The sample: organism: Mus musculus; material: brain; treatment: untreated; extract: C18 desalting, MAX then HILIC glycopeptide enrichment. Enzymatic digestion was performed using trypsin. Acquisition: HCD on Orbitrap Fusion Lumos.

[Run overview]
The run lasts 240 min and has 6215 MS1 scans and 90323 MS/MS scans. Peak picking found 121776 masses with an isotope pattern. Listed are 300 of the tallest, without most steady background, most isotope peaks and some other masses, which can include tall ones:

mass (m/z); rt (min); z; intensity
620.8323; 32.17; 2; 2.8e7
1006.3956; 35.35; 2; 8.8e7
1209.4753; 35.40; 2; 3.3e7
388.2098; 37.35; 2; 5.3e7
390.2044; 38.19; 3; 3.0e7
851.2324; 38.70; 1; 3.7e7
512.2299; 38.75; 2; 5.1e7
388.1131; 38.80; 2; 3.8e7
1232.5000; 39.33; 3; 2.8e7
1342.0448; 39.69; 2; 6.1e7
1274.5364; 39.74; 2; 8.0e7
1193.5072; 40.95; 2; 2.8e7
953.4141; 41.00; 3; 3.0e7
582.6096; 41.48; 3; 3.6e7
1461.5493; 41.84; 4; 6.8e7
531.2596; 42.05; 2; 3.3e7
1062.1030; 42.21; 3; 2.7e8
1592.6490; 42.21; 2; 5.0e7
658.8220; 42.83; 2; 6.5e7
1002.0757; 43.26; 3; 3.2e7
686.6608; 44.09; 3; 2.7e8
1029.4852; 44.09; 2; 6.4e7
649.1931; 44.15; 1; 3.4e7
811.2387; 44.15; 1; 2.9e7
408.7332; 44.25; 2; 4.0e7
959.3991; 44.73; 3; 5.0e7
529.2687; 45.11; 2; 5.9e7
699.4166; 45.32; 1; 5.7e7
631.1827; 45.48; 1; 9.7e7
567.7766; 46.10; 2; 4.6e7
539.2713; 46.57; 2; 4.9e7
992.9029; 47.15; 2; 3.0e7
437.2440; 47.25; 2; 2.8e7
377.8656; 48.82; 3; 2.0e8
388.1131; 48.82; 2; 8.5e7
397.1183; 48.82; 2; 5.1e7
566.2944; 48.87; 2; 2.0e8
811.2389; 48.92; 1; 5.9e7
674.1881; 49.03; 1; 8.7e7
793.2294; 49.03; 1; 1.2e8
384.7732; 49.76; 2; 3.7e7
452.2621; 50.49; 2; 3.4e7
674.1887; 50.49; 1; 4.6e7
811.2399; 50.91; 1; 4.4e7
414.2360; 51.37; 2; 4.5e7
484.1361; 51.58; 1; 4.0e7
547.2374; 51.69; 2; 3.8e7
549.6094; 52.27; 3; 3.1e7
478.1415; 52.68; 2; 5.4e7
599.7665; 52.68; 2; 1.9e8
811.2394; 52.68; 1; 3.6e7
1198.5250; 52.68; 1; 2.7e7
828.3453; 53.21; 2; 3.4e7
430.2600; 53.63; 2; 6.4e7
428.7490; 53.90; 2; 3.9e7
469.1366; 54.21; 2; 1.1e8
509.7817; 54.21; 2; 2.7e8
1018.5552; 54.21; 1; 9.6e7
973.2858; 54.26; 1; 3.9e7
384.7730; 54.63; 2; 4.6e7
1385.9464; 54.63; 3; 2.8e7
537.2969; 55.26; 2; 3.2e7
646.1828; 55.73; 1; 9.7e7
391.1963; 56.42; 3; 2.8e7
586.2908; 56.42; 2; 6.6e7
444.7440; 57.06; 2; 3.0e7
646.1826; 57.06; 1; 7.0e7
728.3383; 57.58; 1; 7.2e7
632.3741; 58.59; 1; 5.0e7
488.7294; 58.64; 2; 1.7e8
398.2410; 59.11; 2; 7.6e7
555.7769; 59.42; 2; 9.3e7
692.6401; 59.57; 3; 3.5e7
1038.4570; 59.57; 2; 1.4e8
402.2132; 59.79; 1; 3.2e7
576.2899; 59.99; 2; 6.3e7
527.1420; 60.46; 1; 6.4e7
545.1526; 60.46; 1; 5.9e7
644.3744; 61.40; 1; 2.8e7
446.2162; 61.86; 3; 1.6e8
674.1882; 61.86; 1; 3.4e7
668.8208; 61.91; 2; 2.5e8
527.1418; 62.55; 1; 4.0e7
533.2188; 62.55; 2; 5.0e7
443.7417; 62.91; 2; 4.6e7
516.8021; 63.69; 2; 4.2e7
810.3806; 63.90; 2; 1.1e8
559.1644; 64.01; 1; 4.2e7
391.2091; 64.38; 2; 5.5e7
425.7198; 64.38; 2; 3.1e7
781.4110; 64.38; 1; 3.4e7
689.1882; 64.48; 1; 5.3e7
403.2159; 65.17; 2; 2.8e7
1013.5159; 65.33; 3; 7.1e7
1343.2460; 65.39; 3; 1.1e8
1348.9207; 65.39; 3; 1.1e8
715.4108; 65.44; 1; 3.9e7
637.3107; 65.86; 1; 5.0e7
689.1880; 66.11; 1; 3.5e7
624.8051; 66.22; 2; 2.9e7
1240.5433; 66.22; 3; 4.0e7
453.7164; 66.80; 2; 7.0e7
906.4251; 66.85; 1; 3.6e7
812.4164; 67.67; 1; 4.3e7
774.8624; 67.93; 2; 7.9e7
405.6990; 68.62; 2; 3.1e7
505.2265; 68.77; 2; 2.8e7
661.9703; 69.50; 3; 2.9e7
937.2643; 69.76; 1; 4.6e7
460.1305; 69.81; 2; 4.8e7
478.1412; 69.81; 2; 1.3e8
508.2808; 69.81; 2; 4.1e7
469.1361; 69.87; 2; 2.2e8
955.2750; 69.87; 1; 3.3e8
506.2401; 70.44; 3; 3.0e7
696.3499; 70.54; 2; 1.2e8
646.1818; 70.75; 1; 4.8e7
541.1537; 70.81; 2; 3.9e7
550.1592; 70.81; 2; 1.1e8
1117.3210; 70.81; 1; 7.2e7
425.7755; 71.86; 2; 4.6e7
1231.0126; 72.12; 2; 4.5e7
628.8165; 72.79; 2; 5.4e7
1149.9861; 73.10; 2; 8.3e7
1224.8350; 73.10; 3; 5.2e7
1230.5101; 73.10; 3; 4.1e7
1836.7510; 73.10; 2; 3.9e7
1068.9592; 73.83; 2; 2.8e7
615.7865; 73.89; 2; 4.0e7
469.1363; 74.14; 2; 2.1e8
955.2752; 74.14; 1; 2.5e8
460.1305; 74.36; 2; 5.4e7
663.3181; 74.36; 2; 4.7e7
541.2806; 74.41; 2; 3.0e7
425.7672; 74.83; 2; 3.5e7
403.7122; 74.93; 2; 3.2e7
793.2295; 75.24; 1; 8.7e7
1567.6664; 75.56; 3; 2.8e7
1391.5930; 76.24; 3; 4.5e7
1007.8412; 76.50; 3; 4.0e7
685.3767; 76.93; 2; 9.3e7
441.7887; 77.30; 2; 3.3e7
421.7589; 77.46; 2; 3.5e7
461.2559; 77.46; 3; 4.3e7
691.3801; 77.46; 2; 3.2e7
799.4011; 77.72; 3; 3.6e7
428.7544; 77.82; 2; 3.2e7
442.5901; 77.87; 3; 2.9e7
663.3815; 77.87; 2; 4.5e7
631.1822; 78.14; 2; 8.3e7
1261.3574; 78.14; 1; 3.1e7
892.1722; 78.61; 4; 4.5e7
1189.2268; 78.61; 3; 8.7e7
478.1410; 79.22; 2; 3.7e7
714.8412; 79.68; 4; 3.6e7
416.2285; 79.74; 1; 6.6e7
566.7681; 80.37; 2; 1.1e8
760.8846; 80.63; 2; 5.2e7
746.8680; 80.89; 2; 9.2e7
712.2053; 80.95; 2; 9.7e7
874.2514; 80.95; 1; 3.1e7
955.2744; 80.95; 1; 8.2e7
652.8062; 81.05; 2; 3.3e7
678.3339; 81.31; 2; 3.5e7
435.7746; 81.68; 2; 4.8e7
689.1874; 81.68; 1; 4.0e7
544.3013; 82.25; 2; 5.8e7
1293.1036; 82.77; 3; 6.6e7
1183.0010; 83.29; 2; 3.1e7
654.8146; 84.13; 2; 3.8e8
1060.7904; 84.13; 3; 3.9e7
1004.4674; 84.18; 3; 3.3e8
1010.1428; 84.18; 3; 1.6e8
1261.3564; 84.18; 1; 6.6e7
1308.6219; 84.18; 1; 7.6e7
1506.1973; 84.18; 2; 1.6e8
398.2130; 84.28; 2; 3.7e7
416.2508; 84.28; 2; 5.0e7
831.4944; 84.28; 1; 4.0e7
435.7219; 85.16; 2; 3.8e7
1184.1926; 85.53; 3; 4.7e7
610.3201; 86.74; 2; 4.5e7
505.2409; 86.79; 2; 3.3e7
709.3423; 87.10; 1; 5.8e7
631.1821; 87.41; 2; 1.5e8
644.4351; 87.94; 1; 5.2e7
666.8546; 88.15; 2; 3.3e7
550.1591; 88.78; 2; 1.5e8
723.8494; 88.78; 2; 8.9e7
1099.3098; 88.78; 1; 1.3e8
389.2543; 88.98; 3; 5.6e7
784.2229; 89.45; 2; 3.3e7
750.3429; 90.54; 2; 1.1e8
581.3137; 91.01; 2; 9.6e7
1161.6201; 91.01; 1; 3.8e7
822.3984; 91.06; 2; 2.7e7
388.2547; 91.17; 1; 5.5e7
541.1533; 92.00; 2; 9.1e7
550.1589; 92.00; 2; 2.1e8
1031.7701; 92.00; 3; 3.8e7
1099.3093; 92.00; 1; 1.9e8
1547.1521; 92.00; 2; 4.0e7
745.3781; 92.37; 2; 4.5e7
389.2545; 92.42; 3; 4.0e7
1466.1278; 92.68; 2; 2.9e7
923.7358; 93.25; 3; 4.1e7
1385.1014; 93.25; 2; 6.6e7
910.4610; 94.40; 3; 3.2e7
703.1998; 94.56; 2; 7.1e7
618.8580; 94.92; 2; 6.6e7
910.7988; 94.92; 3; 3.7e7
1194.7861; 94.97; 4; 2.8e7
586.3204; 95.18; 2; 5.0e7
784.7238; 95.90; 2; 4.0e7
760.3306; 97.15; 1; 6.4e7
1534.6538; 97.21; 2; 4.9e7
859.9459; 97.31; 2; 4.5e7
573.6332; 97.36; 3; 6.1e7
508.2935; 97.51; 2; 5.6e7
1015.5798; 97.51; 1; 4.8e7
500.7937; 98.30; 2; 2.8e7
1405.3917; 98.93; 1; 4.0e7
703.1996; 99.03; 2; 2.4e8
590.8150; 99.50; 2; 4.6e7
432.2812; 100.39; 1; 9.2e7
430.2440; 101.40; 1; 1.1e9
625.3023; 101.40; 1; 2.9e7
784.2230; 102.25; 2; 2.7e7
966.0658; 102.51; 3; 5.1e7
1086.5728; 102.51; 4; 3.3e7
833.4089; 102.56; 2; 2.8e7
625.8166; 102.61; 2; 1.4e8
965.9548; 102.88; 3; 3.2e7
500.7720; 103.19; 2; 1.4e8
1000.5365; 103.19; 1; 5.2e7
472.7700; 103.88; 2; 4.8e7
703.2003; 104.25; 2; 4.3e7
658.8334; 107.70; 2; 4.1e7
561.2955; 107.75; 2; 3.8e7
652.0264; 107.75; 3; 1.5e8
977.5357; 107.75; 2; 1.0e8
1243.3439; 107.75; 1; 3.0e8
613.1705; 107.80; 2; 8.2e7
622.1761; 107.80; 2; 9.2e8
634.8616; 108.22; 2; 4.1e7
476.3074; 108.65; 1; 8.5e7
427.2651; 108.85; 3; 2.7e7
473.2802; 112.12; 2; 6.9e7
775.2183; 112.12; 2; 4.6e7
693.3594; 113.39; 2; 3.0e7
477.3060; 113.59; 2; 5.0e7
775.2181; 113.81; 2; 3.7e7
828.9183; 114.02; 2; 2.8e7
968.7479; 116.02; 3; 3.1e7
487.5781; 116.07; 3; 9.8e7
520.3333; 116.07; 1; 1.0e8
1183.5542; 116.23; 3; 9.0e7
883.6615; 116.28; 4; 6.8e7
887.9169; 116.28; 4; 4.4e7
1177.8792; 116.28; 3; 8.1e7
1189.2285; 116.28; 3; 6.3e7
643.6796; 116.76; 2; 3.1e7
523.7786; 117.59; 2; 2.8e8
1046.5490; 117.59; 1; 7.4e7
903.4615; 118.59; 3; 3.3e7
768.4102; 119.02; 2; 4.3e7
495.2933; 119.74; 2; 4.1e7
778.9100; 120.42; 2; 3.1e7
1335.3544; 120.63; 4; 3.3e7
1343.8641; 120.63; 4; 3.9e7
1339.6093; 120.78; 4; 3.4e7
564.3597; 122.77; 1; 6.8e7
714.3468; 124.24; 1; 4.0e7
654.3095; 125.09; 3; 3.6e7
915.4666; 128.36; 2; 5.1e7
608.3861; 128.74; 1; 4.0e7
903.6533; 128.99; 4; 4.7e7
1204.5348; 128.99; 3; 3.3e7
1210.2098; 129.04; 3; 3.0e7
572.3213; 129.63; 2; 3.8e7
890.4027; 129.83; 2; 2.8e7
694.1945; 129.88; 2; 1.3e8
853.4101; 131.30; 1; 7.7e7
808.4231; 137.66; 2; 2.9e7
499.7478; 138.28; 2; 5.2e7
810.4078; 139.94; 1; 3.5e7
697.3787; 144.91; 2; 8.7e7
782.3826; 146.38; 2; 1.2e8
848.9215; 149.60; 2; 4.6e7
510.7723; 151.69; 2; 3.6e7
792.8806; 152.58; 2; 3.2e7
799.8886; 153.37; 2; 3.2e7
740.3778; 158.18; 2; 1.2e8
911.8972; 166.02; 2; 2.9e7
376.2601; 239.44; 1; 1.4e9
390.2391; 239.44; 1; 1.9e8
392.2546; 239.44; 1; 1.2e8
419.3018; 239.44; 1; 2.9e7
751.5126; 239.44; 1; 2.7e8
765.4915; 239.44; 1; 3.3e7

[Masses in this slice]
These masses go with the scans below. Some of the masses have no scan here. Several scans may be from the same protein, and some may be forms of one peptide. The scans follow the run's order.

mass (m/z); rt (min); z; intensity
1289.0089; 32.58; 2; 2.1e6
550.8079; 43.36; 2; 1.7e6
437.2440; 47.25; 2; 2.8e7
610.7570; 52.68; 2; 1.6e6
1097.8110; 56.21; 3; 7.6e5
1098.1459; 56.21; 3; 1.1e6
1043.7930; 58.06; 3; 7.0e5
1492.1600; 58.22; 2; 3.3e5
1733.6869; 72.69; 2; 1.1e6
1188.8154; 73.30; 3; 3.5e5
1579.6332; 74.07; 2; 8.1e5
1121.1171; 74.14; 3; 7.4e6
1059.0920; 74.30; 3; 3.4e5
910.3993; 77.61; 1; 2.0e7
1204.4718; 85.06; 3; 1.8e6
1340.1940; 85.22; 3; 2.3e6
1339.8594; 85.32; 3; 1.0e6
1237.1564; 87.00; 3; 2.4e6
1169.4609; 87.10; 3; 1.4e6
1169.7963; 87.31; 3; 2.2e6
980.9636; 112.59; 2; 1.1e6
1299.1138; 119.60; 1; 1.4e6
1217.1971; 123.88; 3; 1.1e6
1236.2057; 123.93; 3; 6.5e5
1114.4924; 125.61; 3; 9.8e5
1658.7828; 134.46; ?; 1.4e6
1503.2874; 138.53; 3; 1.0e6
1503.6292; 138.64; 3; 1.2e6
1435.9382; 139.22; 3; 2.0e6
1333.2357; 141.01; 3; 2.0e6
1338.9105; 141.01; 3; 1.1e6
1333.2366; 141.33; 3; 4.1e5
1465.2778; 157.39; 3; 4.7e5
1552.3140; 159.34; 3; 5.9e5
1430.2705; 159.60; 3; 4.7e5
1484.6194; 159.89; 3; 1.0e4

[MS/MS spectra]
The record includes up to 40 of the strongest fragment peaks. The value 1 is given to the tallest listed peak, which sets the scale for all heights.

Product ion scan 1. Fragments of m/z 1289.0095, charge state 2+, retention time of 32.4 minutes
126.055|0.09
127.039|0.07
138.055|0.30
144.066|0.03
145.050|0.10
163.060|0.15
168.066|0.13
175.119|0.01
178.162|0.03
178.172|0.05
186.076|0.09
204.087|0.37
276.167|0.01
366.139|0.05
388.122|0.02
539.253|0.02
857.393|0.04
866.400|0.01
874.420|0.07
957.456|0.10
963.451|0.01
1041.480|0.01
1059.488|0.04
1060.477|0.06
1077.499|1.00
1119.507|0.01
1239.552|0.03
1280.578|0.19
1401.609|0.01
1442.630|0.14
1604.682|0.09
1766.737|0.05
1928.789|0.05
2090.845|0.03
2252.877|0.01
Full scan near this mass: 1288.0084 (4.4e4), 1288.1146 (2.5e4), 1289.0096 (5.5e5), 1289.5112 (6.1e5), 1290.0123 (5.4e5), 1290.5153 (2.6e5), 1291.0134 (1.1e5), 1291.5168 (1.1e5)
Ion assignments: y1 +R 175.119; y2 +T 276.167; HexNAc fragment oxonium 138.055; HexNAc fragment oxonium 144.066; HexNAc-2H2O oxonium 168.066; HexNAc-H2O oxonium 186.076; HexNAc oxonium 204.087; HexHexNAc oxonium 366.139; Y1++ 539.253; Y0 874.420; Y1 1077.499; Y2 1280.578; Y3 1442.630; Y4 1604.682; Y5 1766.737
First choice: NPC(cam)N(HexNAc2Hex8)ITR
Conf.: probable, 90%

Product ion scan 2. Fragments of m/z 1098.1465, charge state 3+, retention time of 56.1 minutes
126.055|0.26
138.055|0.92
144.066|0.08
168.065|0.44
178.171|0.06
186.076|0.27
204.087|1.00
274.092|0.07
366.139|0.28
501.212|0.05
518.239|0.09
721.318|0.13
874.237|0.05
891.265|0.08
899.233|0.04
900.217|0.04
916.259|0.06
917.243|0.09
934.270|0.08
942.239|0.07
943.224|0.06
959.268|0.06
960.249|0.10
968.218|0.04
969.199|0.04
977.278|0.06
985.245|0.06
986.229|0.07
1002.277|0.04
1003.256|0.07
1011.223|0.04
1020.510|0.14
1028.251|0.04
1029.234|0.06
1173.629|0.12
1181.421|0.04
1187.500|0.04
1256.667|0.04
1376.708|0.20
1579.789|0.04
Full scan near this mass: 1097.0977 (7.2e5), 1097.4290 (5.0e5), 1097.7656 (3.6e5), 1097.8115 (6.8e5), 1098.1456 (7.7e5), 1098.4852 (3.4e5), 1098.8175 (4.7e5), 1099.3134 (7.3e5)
Ion assignments: none
First choice: unknown

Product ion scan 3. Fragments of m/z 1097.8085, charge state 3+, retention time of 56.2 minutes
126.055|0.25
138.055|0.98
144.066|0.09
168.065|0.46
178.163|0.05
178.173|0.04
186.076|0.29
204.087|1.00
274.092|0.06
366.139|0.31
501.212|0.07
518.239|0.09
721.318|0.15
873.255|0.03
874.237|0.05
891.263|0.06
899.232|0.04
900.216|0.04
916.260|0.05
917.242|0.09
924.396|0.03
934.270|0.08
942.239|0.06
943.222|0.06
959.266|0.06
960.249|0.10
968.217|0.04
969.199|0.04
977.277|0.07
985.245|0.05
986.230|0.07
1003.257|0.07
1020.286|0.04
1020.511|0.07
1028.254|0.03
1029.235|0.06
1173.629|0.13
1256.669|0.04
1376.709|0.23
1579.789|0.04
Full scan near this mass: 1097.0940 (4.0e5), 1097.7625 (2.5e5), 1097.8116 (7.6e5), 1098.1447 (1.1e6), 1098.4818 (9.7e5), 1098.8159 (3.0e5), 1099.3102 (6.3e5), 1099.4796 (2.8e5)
Ion assignments: none
First choice: unassigned

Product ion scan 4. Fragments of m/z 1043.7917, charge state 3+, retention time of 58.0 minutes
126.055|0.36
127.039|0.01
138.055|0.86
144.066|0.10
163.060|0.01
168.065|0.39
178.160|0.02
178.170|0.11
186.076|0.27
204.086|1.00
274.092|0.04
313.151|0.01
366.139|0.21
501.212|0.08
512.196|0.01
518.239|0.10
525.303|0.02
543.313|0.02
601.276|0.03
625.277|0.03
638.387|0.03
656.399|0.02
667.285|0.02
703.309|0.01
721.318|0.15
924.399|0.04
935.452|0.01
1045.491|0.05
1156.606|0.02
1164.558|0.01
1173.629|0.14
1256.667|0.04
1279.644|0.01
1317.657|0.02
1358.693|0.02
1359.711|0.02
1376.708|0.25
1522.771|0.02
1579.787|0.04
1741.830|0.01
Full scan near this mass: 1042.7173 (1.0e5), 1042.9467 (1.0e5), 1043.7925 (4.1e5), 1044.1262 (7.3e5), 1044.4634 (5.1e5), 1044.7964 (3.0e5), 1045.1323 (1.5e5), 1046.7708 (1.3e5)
Ion assignments: y4 518.239; b5 543.313; b6 +I 656.399; y4-NH3 501.212; b5-H2O 525.303; b6-H2O 638.387; HexNAc fragment oxonium 138.055; HexNAc fragment oxonium 144.066; HexNAc-2H2O oxonium 168.065; HexNAc-H2O oxonium 186.076; HexNAc oxonium 204.086; HexHexNAc oxonium 366.139; HexHexNAcFuc oxonium 512.196; Y0 1173.629; Y1 1376.708; Y1+Fuc 1522.771; Y2 1579.787; Y3 1741.830
First choice: LVTQTIPC(cam)NK carrying about 1956 Da of N-glycan of unsettled composition
Conf.: probable, 90%

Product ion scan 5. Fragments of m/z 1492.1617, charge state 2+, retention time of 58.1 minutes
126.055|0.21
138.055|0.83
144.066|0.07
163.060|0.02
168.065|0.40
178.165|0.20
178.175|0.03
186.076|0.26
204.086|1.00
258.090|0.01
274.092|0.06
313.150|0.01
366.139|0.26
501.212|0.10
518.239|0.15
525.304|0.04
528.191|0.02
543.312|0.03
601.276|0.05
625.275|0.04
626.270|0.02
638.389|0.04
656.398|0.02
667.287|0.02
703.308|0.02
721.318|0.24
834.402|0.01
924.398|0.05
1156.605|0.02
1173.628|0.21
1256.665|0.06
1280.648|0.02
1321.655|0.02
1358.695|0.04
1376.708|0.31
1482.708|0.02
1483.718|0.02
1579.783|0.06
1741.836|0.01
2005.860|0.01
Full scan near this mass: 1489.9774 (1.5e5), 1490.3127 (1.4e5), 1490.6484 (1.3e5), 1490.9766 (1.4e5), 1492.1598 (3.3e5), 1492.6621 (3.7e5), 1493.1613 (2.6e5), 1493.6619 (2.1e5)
Ion assignments: y4 518.239; b5 543.312; b6 +I 656.398; y4-NH3 501.212; b5-H2O 525.304; b6-H2O 638.389; HexNAc fragment oxonium 138.055; HexNAc fragment oxonium 144.066; HexNAc-2H2O oxonium 168.065; HexNAc-H2O oxonium 186.076; HexNAc oxonium 204.086; HexHexNAc oxonium 366.139; Hex2HexNAc oxonium 528.191; Y0 1173.628; Y1 1376.708; Y2 1579.783; Y3 1741.836; internal PC(cam) 258.090
First choice: LVTQTIPC(cam)NK, glycosylated (about 1810 Da of glycan, composition uncertain)
Conf.: probable, 90%

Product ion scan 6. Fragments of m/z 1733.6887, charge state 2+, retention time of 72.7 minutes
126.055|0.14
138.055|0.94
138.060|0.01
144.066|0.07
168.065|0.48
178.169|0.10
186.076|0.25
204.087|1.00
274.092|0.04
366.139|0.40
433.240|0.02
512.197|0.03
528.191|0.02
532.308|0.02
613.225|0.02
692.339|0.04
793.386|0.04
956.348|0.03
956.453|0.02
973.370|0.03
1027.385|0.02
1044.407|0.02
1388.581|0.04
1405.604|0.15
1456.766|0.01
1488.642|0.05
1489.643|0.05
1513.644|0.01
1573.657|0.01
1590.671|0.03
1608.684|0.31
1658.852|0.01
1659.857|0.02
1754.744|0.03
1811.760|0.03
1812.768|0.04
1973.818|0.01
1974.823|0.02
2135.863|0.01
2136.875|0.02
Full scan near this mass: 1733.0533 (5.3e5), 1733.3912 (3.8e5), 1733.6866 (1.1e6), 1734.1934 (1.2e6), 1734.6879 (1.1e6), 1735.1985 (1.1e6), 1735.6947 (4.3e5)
Ion assignments: y4 433.240; y5 +V 532.308; y6 +C(cam) 692.339; y7 +T 793.386; y8 +Y 956.453; b5 613.225; b8 +TC(cam)V 973.370; b9 +A 1044.407; b8-NH3 956.348; b9-NH3 1027.385; HexNAc fragment oxonium 138.055; HexNAc fragment oxonium 144.066; HexNAc-2H2O oxonium 168.065; HexNAc-H2O oxonium 186.076; HexNAc oxonium 204.087; HexHexNAc oxonium 366.139; HexHexNAcFuc oxonium 512.197; Hex2HexNAc oxonium 528.191; Y0 1405.604; Y1 1608.684; Y1+Fuc 1754.744; Y2 1811.760; Y3 1973.818; Y4 2135.863; Y2 M+1 1812.768; Y3 M+1 1974.823; Y4 M+1 2136.875
First choice: DYGNYTC(cam)VATNK carrying about 2061 Da of N-glycan of unsettled composition
Conf.: probable, 90%

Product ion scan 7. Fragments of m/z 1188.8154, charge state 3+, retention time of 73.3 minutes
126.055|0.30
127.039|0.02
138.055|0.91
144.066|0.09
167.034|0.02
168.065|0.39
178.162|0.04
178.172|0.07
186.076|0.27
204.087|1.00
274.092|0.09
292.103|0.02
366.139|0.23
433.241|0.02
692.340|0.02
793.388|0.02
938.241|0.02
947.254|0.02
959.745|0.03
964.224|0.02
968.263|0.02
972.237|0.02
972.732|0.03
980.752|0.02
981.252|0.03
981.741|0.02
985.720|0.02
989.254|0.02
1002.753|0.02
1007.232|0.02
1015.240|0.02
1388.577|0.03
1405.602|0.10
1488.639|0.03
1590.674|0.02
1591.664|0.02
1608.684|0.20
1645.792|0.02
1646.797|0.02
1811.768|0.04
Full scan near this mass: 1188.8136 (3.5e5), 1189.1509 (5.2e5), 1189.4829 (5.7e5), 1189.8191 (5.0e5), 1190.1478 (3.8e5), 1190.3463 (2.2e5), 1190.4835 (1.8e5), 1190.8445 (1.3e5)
Ion assignments: y4 433.241; y6 +C(cam)V 692.340; y7 +T 793.388; HexNAc fragment oxonium 138.055; HexNAc fragment oxonium 144.066; HexNAc-2H2O oxonium 168.065; HexNAc-H2O oxonium 186.076; HexNAc oxonium 204.087; HexHexNAc oxonium 366.139; Y0 1405.602; Y1 1608.684; Y2 1811.768
First choice: DYGNYTC(cam)VATNK with an N-glycan of about 2159 Da, composition not settled
Conf.: probable, 90%

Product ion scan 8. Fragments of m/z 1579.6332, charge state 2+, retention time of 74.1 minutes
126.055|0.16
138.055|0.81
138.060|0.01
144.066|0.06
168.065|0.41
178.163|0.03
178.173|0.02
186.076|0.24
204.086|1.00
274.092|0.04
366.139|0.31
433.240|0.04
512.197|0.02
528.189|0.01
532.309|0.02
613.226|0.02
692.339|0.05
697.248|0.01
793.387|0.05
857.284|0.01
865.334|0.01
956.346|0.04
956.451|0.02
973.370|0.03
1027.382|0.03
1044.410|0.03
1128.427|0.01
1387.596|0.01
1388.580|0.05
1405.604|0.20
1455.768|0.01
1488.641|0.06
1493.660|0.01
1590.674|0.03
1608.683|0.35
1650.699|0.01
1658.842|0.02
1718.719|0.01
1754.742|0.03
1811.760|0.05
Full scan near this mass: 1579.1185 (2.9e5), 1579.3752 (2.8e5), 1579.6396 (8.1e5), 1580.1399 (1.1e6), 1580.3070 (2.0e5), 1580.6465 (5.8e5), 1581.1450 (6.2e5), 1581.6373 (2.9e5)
Ion assignments: y4 433.240; y5 +V 532.309; y6 +C(cam) 692.339; y7 +T 793.387; y8 +Y 956.451; b5 613.226; b8 +TC(cam)V 973.370; b9 +A 1044.410; b6-NH3 697.248; b7-NH3 857.284; b8-NH3 956.346; b9-NH3 1027.382; b10-NH3 1128.427; HexNAc fragment oxonium 138.055; HexNAc fragment oxonium 144.066; HexNAc-2H2O oxonium 168.065; HexNAc-H2O oxonium 186.076; HexNAc oxonium 204.086; HexHexNAc oxonium 366.139; HexHexNAcFuc oxonium 512.197; Hex2HexNAc oxonium 528.189; Y0 1405.604; Y1 1608.683; Y1+Fuc 1754.742; Y2 1811.760
First choice: DYGNYTC(cam)VATNK carrying about 1753 Da of N-glycan of unsettled composition
Conf.: probable, 90%

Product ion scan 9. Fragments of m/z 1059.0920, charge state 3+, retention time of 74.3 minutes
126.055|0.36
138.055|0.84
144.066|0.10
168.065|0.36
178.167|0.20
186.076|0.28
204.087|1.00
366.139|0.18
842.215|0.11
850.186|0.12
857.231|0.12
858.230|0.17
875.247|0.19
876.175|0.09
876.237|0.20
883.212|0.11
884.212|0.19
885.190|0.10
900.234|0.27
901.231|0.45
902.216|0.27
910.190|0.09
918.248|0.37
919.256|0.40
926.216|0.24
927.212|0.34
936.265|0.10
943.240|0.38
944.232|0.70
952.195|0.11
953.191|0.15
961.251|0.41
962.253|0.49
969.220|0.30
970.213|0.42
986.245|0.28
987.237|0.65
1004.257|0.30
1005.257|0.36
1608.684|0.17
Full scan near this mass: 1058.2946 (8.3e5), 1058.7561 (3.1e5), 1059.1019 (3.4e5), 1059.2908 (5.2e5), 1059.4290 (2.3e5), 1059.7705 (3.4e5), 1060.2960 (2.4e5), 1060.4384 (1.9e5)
Ion assignments: none
First choice: not identified

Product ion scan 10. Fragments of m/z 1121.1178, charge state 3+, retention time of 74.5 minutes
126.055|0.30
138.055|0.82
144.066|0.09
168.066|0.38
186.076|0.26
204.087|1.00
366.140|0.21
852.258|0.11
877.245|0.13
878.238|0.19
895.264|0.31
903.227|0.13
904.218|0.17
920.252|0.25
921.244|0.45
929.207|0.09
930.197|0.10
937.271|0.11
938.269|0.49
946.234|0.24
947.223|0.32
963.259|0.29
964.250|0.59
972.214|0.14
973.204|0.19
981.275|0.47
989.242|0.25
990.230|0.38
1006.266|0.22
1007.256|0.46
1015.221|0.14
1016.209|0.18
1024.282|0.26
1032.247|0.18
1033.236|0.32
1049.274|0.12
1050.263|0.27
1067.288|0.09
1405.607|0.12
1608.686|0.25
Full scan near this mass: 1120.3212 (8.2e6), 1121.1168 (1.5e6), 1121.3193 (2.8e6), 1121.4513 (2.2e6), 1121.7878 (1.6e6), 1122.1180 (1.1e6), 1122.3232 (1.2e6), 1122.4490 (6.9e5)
Ion assignments: none
First choice: unknown

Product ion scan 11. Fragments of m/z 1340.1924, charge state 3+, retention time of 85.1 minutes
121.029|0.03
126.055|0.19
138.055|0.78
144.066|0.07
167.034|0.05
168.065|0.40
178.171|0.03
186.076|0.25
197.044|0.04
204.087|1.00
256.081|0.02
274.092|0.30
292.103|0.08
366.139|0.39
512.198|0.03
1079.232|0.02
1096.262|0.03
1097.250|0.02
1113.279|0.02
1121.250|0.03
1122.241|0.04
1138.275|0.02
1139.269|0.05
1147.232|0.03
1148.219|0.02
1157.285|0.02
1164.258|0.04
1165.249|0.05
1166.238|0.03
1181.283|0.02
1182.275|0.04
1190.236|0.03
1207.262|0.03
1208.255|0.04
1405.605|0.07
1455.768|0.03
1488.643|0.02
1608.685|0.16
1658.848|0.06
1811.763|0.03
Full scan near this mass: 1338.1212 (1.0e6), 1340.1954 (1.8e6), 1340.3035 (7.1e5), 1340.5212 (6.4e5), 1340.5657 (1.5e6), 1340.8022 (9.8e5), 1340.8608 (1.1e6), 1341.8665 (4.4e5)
Ion assignments: none
First choice: unknown

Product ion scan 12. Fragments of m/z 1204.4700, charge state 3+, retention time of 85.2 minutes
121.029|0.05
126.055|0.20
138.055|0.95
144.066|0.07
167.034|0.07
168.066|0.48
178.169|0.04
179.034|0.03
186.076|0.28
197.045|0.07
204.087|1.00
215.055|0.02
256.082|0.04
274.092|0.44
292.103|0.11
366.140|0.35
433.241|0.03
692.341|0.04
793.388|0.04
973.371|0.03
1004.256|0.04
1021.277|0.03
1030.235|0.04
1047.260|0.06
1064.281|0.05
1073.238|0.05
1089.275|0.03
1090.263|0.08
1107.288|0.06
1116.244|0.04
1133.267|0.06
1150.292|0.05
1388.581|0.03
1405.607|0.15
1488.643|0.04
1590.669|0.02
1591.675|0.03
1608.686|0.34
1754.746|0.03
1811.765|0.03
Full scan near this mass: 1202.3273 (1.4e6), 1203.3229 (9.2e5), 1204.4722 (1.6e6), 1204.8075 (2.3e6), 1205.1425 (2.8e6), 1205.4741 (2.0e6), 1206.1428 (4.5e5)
Ion assignments: y4 433.241; y6 +C(cam)V 692.341; y7 +T 793.388; b8 973.371; HexNAc fragment oxonium 138.055; HexNAc fragment oxonium 144.066; HexNAc-2H2O oxonium 168.066; HexNAc-H2O oxonium 186.076; HexNAc oxonium 204.087; NeuAc-H2O oxonium 274.092; NeuAc oxonium 292.103; HexHexNAc oxonium 366.140; Y0 1405.607; Y1 1608.686; Y1+Fuc 1754.746; Y2 1811.765
First choice: DYGNYTC(cam)VATNK with an N-glycan of about 2206 Da, composition not settled
Conf.: probable, 90%

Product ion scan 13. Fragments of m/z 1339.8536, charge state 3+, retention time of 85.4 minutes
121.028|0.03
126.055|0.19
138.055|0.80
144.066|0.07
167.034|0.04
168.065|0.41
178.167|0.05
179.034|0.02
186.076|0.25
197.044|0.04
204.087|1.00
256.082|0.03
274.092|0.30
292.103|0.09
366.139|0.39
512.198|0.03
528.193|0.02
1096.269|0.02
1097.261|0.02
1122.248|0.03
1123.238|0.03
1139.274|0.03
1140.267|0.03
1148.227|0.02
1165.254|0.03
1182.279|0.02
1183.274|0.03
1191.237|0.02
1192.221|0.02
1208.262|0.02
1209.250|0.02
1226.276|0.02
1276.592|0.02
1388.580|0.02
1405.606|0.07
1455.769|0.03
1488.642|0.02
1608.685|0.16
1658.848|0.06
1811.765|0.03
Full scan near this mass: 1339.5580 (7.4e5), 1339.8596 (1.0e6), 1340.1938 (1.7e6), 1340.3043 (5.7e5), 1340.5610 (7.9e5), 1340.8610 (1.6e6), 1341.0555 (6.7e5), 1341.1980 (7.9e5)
Ion assignments: none
First choice: unidentified

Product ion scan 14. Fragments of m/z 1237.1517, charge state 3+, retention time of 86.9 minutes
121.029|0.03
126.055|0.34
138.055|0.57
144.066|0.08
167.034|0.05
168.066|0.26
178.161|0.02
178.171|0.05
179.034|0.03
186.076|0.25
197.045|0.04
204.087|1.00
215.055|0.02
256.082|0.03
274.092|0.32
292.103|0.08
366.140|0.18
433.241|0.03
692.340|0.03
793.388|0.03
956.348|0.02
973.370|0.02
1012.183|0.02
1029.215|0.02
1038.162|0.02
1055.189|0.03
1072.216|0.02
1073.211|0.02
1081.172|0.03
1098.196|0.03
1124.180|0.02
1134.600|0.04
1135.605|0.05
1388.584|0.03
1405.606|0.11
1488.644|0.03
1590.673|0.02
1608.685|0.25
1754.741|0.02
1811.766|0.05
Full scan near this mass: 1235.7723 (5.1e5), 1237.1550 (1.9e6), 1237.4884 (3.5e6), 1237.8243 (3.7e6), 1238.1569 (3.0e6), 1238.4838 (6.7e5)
Ion assignments: y4 433.241; y6 +C(cam)V 692.340; y7 +T 793.388; b8 973.370; b8-NH3 956.348; HexNAc fragment oxonium 138.055; HexNAc fragment oxonium 144.066; HexNAc-2H2O oxonium 168.066; HexNAc-H2O oxonium 186.076; HexNAc oxonium 204.087; NeuAc-H2O oxonium 274.092; NeuAc oxonium 292.103; HexHexNAc oxonium 366.140; Y0 1405.606; Y1 1608.685; Y1+Fuc 1754.741; Y2 1811.766
First choice: DYGN(HexNAc6Hex4Fuc1NeuAc1)YTC(cam)VATNK
Conf.: probable, 90%

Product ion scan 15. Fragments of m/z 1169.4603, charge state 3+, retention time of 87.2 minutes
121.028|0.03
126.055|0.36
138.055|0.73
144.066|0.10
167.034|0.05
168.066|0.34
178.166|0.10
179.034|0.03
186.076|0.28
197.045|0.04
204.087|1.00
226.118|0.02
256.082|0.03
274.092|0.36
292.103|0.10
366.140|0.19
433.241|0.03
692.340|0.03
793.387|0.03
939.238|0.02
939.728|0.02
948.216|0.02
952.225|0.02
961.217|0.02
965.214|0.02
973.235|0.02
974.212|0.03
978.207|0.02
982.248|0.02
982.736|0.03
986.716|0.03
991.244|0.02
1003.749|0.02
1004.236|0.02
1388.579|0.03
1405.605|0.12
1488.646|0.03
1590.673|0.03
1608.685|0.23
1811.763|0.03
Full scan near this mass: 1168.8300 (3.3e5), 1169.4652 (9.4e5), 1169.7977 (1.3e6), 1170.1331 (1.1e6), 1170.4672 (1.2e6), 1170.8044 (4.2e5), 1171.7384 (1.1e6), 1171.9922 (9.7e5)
Ion assignments: y4 433.241; y6 +C(cam)V 692.340; y7 +T 793.387; HexNAc fragment oxonium 138.055; HexNAc fragment oxonium 144.066; HexNAc-2H2O oxonium 168.066; HexNAc-H2O oxonium 186.076; HexNAc oxonium 204.087; NeuAc-H2O oxonium 274.092; NeuAc oxonium 292.103; HexHexNAc oxonium 366.140; Y0 1405.605; Y1 1608.685; Y2 1811.763
First choice: DYGN(HexNAc5Hex4Fuc1NeuAc1)YTC(cam)VATNK
Conf.: probable, 90%

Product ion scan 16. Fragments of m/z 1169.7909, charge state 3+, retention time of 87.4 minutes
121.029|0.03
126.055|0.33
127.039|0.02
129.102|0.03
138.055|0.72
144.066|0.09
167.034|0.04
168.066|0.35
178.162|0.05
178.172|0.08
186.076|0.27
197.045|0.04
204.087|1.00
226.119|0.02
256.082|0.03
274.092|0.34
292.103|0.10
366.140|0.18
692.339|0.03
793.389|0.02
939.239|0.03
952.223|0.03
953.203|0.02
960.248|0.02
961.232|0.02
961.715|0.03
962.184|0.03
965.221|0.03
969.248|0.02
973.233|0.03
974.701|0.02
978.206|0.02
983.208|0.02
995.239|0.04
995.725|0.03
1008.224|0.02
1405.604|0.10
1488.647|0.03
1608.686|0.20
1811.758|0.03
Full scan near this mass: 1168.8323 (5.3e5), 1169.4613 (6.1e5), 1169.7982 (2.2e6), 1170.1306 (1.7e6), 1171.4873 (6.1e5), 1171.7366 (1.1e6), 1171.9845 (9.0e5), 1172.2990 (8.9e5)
Ion assignments: none
First choice: unidentified

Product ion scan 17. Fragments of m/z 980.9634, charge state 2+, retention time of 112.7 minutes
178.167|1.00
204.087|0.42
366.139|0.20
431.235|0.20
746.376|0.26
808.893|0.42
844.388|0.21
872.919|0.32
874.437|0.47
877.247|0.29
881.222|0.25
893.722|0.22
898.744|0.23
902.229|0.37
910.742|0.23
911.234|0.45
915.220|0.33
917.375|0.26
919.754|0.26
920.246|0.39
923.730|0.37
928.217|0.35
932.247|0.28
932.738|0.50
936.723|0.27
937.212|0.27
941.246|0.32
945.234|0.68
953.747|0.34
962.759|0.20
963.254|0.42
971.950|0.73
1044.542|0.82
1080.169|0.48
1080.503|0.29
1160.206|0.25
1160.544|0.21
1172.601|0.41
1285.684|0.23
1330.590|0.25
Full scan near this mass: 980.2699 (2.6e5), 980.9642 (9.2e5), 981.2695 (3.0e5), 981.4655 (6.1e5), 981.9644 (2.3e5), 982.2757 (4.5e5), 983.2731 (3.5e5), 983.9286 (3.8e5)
Ion assignments: y3 +QQR 431.235; y6 +DSL 746.376; y7 +Q 874.437; y9 +GL 1044.542; y10 +Q 1172.601; y11 +L 1285.684; y15++ 808.893; y17++ +GA 872.919; b10 917.375; prec-H2O++ 971.950
First choice: ESGAGGGC(cam)LQGLQDSLQQR
Conf.: confident, 99%

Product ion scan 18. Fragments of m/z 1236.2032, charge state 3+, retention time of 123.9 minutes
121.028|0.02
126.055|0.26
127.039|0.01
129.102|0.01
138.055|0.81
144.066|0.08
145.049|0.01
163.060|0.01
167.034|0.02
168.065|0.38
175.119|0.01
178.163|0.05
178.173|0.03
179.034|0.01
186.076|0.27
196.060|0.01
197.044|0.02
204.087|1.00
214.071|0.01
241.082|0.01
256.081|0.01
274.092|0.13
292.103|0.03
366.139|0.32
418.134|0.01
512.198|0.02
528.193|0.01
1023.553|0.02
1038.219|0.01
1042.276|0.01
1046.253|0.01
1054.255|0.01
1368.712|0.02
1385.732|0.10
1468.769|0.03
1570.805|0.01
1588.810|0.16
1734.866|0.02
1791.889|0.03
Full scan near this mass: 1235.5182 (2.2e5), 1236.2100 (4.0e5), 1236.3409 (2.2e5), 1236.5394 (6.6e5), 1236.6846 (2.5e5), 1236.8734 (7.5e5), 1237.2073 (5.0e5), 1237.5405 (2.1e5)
Ion assignments: none
First choice: unidentified

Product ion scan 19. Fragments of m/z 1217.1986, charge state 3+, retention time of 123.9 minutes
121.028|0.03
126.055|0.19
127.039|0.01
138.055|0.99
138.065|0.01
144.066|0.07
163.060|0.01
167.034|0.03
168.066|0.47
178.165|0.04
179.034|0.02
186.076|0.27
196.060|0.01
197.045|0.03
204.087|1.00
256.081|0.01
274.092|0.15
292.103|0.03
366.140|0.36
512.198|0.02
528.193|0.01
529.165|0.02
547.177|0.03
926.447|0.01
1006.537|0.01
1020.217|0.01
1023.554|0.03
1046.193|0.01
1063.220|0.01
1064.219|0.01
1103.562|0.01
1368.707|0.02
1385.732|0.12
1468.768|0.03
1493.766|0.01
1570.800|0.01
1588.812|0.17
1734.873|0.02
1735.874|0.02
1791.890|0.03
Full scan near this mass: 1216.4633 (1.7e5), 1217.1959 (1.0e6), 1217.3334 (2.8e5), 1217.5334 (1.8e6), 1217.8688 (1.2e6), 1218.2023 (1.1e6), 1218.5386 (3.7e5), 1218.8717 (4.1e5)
Ion assignments: none
First choice: no peptide assigned

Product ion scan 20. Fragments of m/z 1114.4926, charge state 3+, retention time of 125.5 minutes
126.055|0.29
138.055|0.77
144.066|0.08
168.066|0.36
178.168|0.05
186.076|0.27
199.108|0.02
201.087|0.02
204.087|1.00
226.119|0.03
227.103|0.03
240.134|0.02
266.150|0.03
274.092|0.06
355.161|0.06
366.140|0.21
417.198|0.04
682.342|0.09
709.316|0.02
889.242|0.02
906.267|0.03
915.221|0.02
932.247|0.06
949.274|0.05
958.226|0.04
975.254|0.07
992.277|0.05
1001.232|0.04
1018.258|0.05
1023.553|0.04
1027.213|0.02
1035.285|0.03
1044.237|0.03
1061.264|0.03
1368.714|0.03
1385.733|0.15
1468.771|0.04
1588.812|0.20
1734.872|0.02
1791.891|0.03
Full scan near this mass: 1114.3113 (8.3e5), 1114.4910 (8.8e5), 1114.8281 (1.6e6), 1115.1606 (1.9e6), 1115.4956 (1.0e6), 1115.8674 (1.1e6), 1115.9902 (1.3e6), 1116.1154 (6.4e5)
Ion assignments: none
First choice: no confident match

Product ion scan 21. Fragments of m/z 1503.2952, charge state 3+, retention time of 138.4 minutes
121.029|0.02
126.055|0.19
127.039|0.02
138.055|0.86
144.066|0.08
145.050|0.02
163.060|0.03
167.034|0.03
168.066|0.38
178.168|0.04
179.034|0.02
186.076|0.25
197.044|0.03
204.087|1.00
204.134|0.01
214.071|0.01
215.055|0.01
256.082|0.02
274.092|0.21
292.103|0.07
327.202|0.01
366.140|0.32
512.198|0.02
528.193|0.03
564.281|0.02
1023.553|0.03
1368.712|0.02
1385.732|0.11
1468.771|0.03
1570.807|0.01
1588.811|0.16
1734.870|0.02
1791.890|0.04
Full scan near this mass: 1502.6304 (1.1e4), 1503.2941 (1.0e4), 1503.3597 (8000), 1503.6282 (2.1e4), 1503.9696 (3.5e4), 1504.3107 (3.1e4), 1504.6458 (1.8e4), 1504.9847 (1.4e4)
Ion assignments: none
First choice: unidentified

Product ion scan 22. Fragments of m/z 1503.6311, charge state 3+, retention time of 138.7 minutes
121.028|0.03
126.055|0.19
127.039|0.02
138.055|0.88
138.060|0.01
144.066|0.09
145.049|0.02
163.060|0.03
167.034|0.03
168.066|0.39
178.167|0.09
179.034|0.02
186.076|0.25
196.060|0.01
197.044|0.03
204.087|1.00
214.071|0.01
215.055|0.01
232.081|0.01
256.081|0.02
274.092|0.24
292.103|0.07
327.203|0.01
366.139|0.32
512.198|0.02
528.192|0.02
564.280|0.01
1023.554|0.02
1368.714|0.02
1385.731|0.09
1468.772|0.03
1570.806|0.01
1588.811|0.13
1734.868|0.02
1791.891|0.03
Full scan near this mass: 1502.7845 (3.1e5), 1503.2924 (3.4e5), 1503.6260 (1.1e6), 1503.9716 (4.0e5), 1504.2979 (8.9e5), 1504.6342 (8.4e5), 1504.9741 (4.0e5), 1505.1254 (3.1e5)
Ion assignments: none
First choice: no confident match

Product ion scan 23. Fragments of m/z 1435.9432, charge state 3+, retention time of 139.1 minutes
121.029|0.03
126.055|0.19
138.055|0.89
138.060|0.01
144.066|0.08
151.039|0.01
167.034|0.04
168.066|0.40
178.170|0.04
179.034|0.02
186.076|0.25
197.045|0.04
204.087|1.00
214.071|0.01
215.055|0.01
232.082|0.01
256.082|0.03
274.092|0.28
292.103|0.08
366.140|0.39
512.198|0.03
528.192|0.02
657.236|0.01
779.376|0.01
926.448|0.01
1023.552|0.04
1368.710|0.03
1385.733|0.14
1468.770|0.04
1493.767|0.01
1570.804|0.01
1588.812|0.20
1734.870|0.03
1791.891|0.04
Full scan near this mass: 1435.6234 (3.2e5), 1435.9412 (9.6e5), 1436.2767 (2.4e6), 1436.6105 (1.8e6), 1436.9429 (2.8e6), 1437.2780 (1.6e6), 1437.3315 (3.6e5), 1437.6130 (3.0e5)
Ion assignments: none
First choice: unidentified

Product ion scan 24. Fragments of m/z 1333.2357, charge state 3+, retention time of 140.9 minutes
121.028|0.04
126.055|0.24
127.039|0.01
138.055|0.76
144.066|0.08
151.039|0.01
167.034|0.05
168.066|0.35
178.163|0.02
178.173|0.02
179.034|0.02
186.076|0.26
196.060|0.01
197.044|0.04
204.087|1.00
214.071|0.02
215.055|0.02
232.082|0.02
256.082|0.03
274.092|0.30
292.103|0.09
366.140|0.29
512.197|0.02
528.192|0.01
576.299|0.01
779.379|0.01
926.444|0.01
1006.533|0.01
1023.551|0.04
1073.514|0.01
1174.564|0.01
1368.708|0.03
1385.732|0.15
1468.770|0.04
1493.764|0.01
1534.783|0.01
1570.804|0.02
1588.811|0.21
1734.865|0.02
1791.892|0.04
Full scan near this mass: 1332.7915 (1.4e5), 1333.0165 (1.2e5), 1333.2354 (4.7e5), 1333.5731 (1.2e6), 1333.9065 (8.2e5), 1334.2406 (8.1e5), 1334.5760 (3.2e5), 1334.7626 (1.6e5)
Ion assignments: none
First choice: not identified

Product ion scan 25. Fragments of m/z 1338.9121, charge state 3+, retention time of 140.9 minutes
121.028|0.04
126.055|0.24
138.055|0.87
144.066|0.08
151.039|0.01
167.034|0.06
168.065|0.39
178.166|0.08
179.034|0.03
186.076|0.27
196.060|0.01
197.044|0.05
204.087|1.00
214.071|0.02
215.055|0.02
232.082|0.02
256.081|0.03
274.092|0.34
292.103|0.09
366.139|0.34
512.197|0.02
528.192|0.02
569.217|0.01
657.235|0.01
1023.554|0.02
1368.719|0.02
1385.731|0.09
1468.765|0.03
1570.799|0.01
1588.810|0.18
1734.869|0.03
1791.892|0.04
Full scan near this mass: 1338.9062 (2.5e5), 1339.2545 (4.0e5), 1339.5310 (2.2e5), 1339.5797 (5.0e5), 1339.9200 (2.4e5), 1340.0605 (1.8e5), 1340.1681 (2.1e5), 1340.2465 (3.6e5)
Ion assignments: none
First choice: unassigned

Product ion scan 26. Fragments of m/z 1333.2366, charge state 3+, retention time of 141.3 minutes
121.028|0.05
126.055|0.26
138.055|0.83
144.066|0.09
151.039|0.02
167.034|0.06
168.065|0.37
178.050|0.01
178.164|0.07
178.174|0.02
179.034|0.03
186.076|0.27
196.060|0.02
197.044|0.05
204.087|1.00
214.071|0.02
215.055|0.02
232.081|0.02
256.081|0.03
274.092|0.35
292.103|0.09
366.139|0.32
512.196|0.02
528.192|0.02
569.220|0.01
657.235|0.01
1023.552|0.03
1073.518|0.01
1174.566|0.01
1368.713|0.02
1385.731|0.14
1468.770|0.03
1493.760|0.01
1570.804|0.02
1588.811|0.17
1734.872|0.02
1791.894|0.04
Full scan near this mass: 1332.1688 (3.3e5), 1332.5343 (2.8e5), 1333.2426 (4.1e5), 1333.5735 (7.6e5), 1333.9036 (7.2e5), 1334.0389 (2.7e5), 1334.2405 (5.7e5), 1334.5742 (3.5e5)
Ion assignments: none
First choice: unassigned

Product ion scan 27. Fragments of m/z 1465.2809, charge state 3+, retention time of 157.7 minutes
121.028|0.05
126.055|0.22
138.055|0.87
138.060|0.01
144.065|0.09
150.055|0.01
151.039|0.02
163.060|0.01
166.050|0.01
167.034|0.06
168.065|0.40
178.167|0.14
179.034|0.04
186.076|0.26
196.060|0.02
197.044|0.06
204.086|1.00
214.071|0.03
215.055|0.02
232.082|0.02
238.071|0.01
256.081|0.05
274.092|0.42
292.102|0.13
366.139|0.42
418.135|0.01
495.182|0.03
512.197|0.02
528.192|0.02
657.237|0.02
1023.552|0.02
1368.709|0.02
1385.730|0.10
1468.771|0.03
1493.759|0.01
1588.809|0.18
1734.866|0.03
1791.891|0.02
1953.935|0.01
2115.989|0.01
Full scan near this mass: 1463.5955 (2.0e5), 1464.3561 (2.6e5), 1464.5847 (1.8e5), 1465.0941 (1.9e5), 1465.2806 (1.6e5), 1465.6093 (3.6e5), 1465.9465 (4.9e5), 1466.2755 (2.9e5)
Ion assignments: none
First choice: unknown

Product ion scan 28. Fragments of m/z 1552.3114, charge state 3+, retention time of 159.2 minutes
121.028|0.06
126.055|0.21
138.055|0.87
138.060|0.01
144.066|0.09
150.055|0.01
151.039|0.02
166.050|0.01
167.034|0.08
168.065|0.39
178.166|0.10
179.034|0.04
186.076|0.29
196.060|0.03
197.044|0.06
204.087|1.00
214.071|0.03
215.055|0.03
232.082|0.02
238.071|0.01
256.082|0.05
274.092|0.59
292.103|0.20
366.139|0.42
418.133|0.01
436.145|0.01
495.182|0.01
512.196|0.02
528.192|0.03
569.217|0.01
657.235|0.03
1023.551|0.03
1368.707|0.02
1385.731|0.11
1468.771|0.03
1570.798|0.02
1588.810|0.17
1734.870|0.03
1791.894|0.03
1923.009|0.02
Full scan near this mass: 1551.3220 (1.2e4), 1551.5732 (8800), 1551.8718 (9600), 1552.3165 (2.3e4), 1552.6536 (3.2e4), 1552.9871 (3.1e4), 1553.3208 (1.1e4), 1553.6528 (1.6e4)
Ion assignments: none
First choice: unidentified

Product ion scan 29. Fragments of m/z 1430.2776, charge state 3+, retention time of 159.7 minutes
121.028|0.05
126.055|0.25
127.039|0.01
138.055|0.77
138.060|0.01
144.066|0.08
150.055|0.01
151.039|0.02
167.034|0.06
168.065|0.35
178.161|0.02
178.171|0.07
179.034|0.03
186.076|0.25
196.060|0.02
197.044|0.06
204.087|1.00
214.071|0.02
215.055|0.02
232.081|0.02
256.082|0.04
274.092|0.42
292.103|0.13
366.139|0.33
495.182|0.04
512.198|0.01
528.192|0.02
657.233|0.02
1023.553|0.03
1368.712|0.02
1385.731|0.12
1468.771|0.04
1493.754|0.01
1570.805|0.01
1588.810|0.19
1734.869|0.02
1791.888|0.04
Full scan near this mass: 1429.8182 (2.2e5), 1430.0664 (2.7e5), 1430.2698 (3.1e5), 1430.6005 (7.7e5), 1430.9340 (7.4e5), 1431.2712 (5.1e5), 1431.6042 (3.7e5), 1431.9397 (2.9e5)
Ion assignments: none
First choice: unknown

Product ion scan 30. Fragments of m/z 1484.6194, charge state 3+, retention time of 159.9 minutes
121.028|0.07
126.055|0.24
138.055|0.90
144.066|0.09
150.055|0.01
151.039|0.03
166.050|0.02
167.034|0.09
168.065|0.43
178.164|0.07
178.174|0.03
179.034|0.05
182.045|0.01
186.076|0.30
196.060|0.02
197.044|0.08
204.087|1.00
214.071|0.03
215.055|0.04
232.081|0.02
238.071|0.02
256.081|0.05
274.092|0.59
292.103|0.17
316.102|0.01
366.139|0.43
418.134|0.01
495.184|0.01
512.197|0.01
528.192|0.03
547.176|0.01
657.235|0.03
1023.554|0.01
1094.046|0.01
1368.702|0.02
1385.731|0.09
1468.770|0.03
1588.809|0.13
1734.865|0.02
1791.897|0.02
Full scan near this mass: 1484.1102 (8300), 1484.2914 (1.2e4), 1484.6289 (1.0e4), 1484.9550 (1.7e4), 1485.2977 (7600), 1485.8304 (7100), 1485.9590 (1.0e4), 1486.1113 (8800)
Ion assignments: none
First choice: unknown

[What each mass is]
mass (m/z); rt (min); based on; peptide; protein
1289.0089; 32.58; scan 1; NPC(cam)N(HexNAc2Hex8)ITR; Cd38
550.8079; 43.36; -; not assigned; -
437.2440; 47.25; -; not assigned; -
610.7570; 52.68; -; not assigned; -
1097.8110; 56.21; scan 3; not assigned; -
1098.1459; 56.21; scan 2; not assigned; -
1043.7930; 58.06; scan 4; LVTQTIPC(cam)NK, glycosylated (about 1956 Da of glycan, composition uncertain); Cd38
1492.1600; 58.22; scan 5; LVTQTIPC(cam)NK, glycosylated (about 1810 Da of glycan, composition uncertain); Cd38
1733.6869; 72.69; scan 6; DYGNYTC(cam)VATNK carrying about 2061 Da of N-glycan of unsettled composition; OPCML
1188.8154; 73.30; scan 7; DYGNYTC(cam)VATNK plus an N-glycan near 2159 Da; its composition is open; OPCML
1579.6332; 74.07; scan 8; DYGNYTC(cam)VATNK carrying about 1753 Da of N-glycan of unsettled composition; OPCML
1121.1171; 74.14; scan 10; not assigned; -
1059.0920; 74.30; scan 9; not assigned; -
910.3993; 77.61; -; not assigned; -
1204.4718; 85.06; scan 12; DYGNYTC(cam)VATNK, glycosylated (about 2206 Da of glycan, composition uncertain); OPCML
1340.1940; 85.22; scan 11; not assigned; -
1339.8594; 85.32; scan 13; not assigned; -
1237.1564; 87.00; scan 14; DYGN(HexNAc6Hex4Fuc1NeuAc1)YTC(cam)VATNK; OPCML
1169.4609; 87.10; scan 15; DYGN(HexNAc5Hex4Fuc1NeuAc1)YTC(cam)VATNK; OPCML
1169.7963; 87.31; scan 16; not assigned; -
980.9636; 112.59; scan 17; ESGAGGGC(cam)LQGLQDSLQQR; Slc1a6
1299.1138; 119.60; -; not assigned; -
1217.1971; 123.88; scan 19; not assigned; -
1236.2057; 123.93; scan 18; not assigned; -
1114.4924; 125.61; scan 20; not assigned; -
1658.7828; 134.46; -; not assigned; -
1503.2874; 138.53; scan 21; not assigned; -
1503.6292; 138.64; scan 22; not assigned; -
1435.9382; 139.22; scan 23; not assigned; -
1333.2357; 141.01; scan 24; not assigned; -
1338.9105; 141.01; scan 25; not assigned; -
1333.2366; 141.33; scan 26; not assigned; -
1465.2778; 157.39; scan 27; not assigned; -
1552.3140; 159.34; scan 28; not assigned; -
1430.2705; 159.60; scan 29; not assigned; -
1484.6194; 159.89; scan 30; not assigned; -

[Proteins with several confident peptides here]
- Scans 1, 4 and 5: 2 peptides of ADP-ribosyl cyclase/cyclic ADP-ribose hydrolase 1 (Cd38, P56528). These scans cover residues 101-107 and 116-125 of its 304 residues.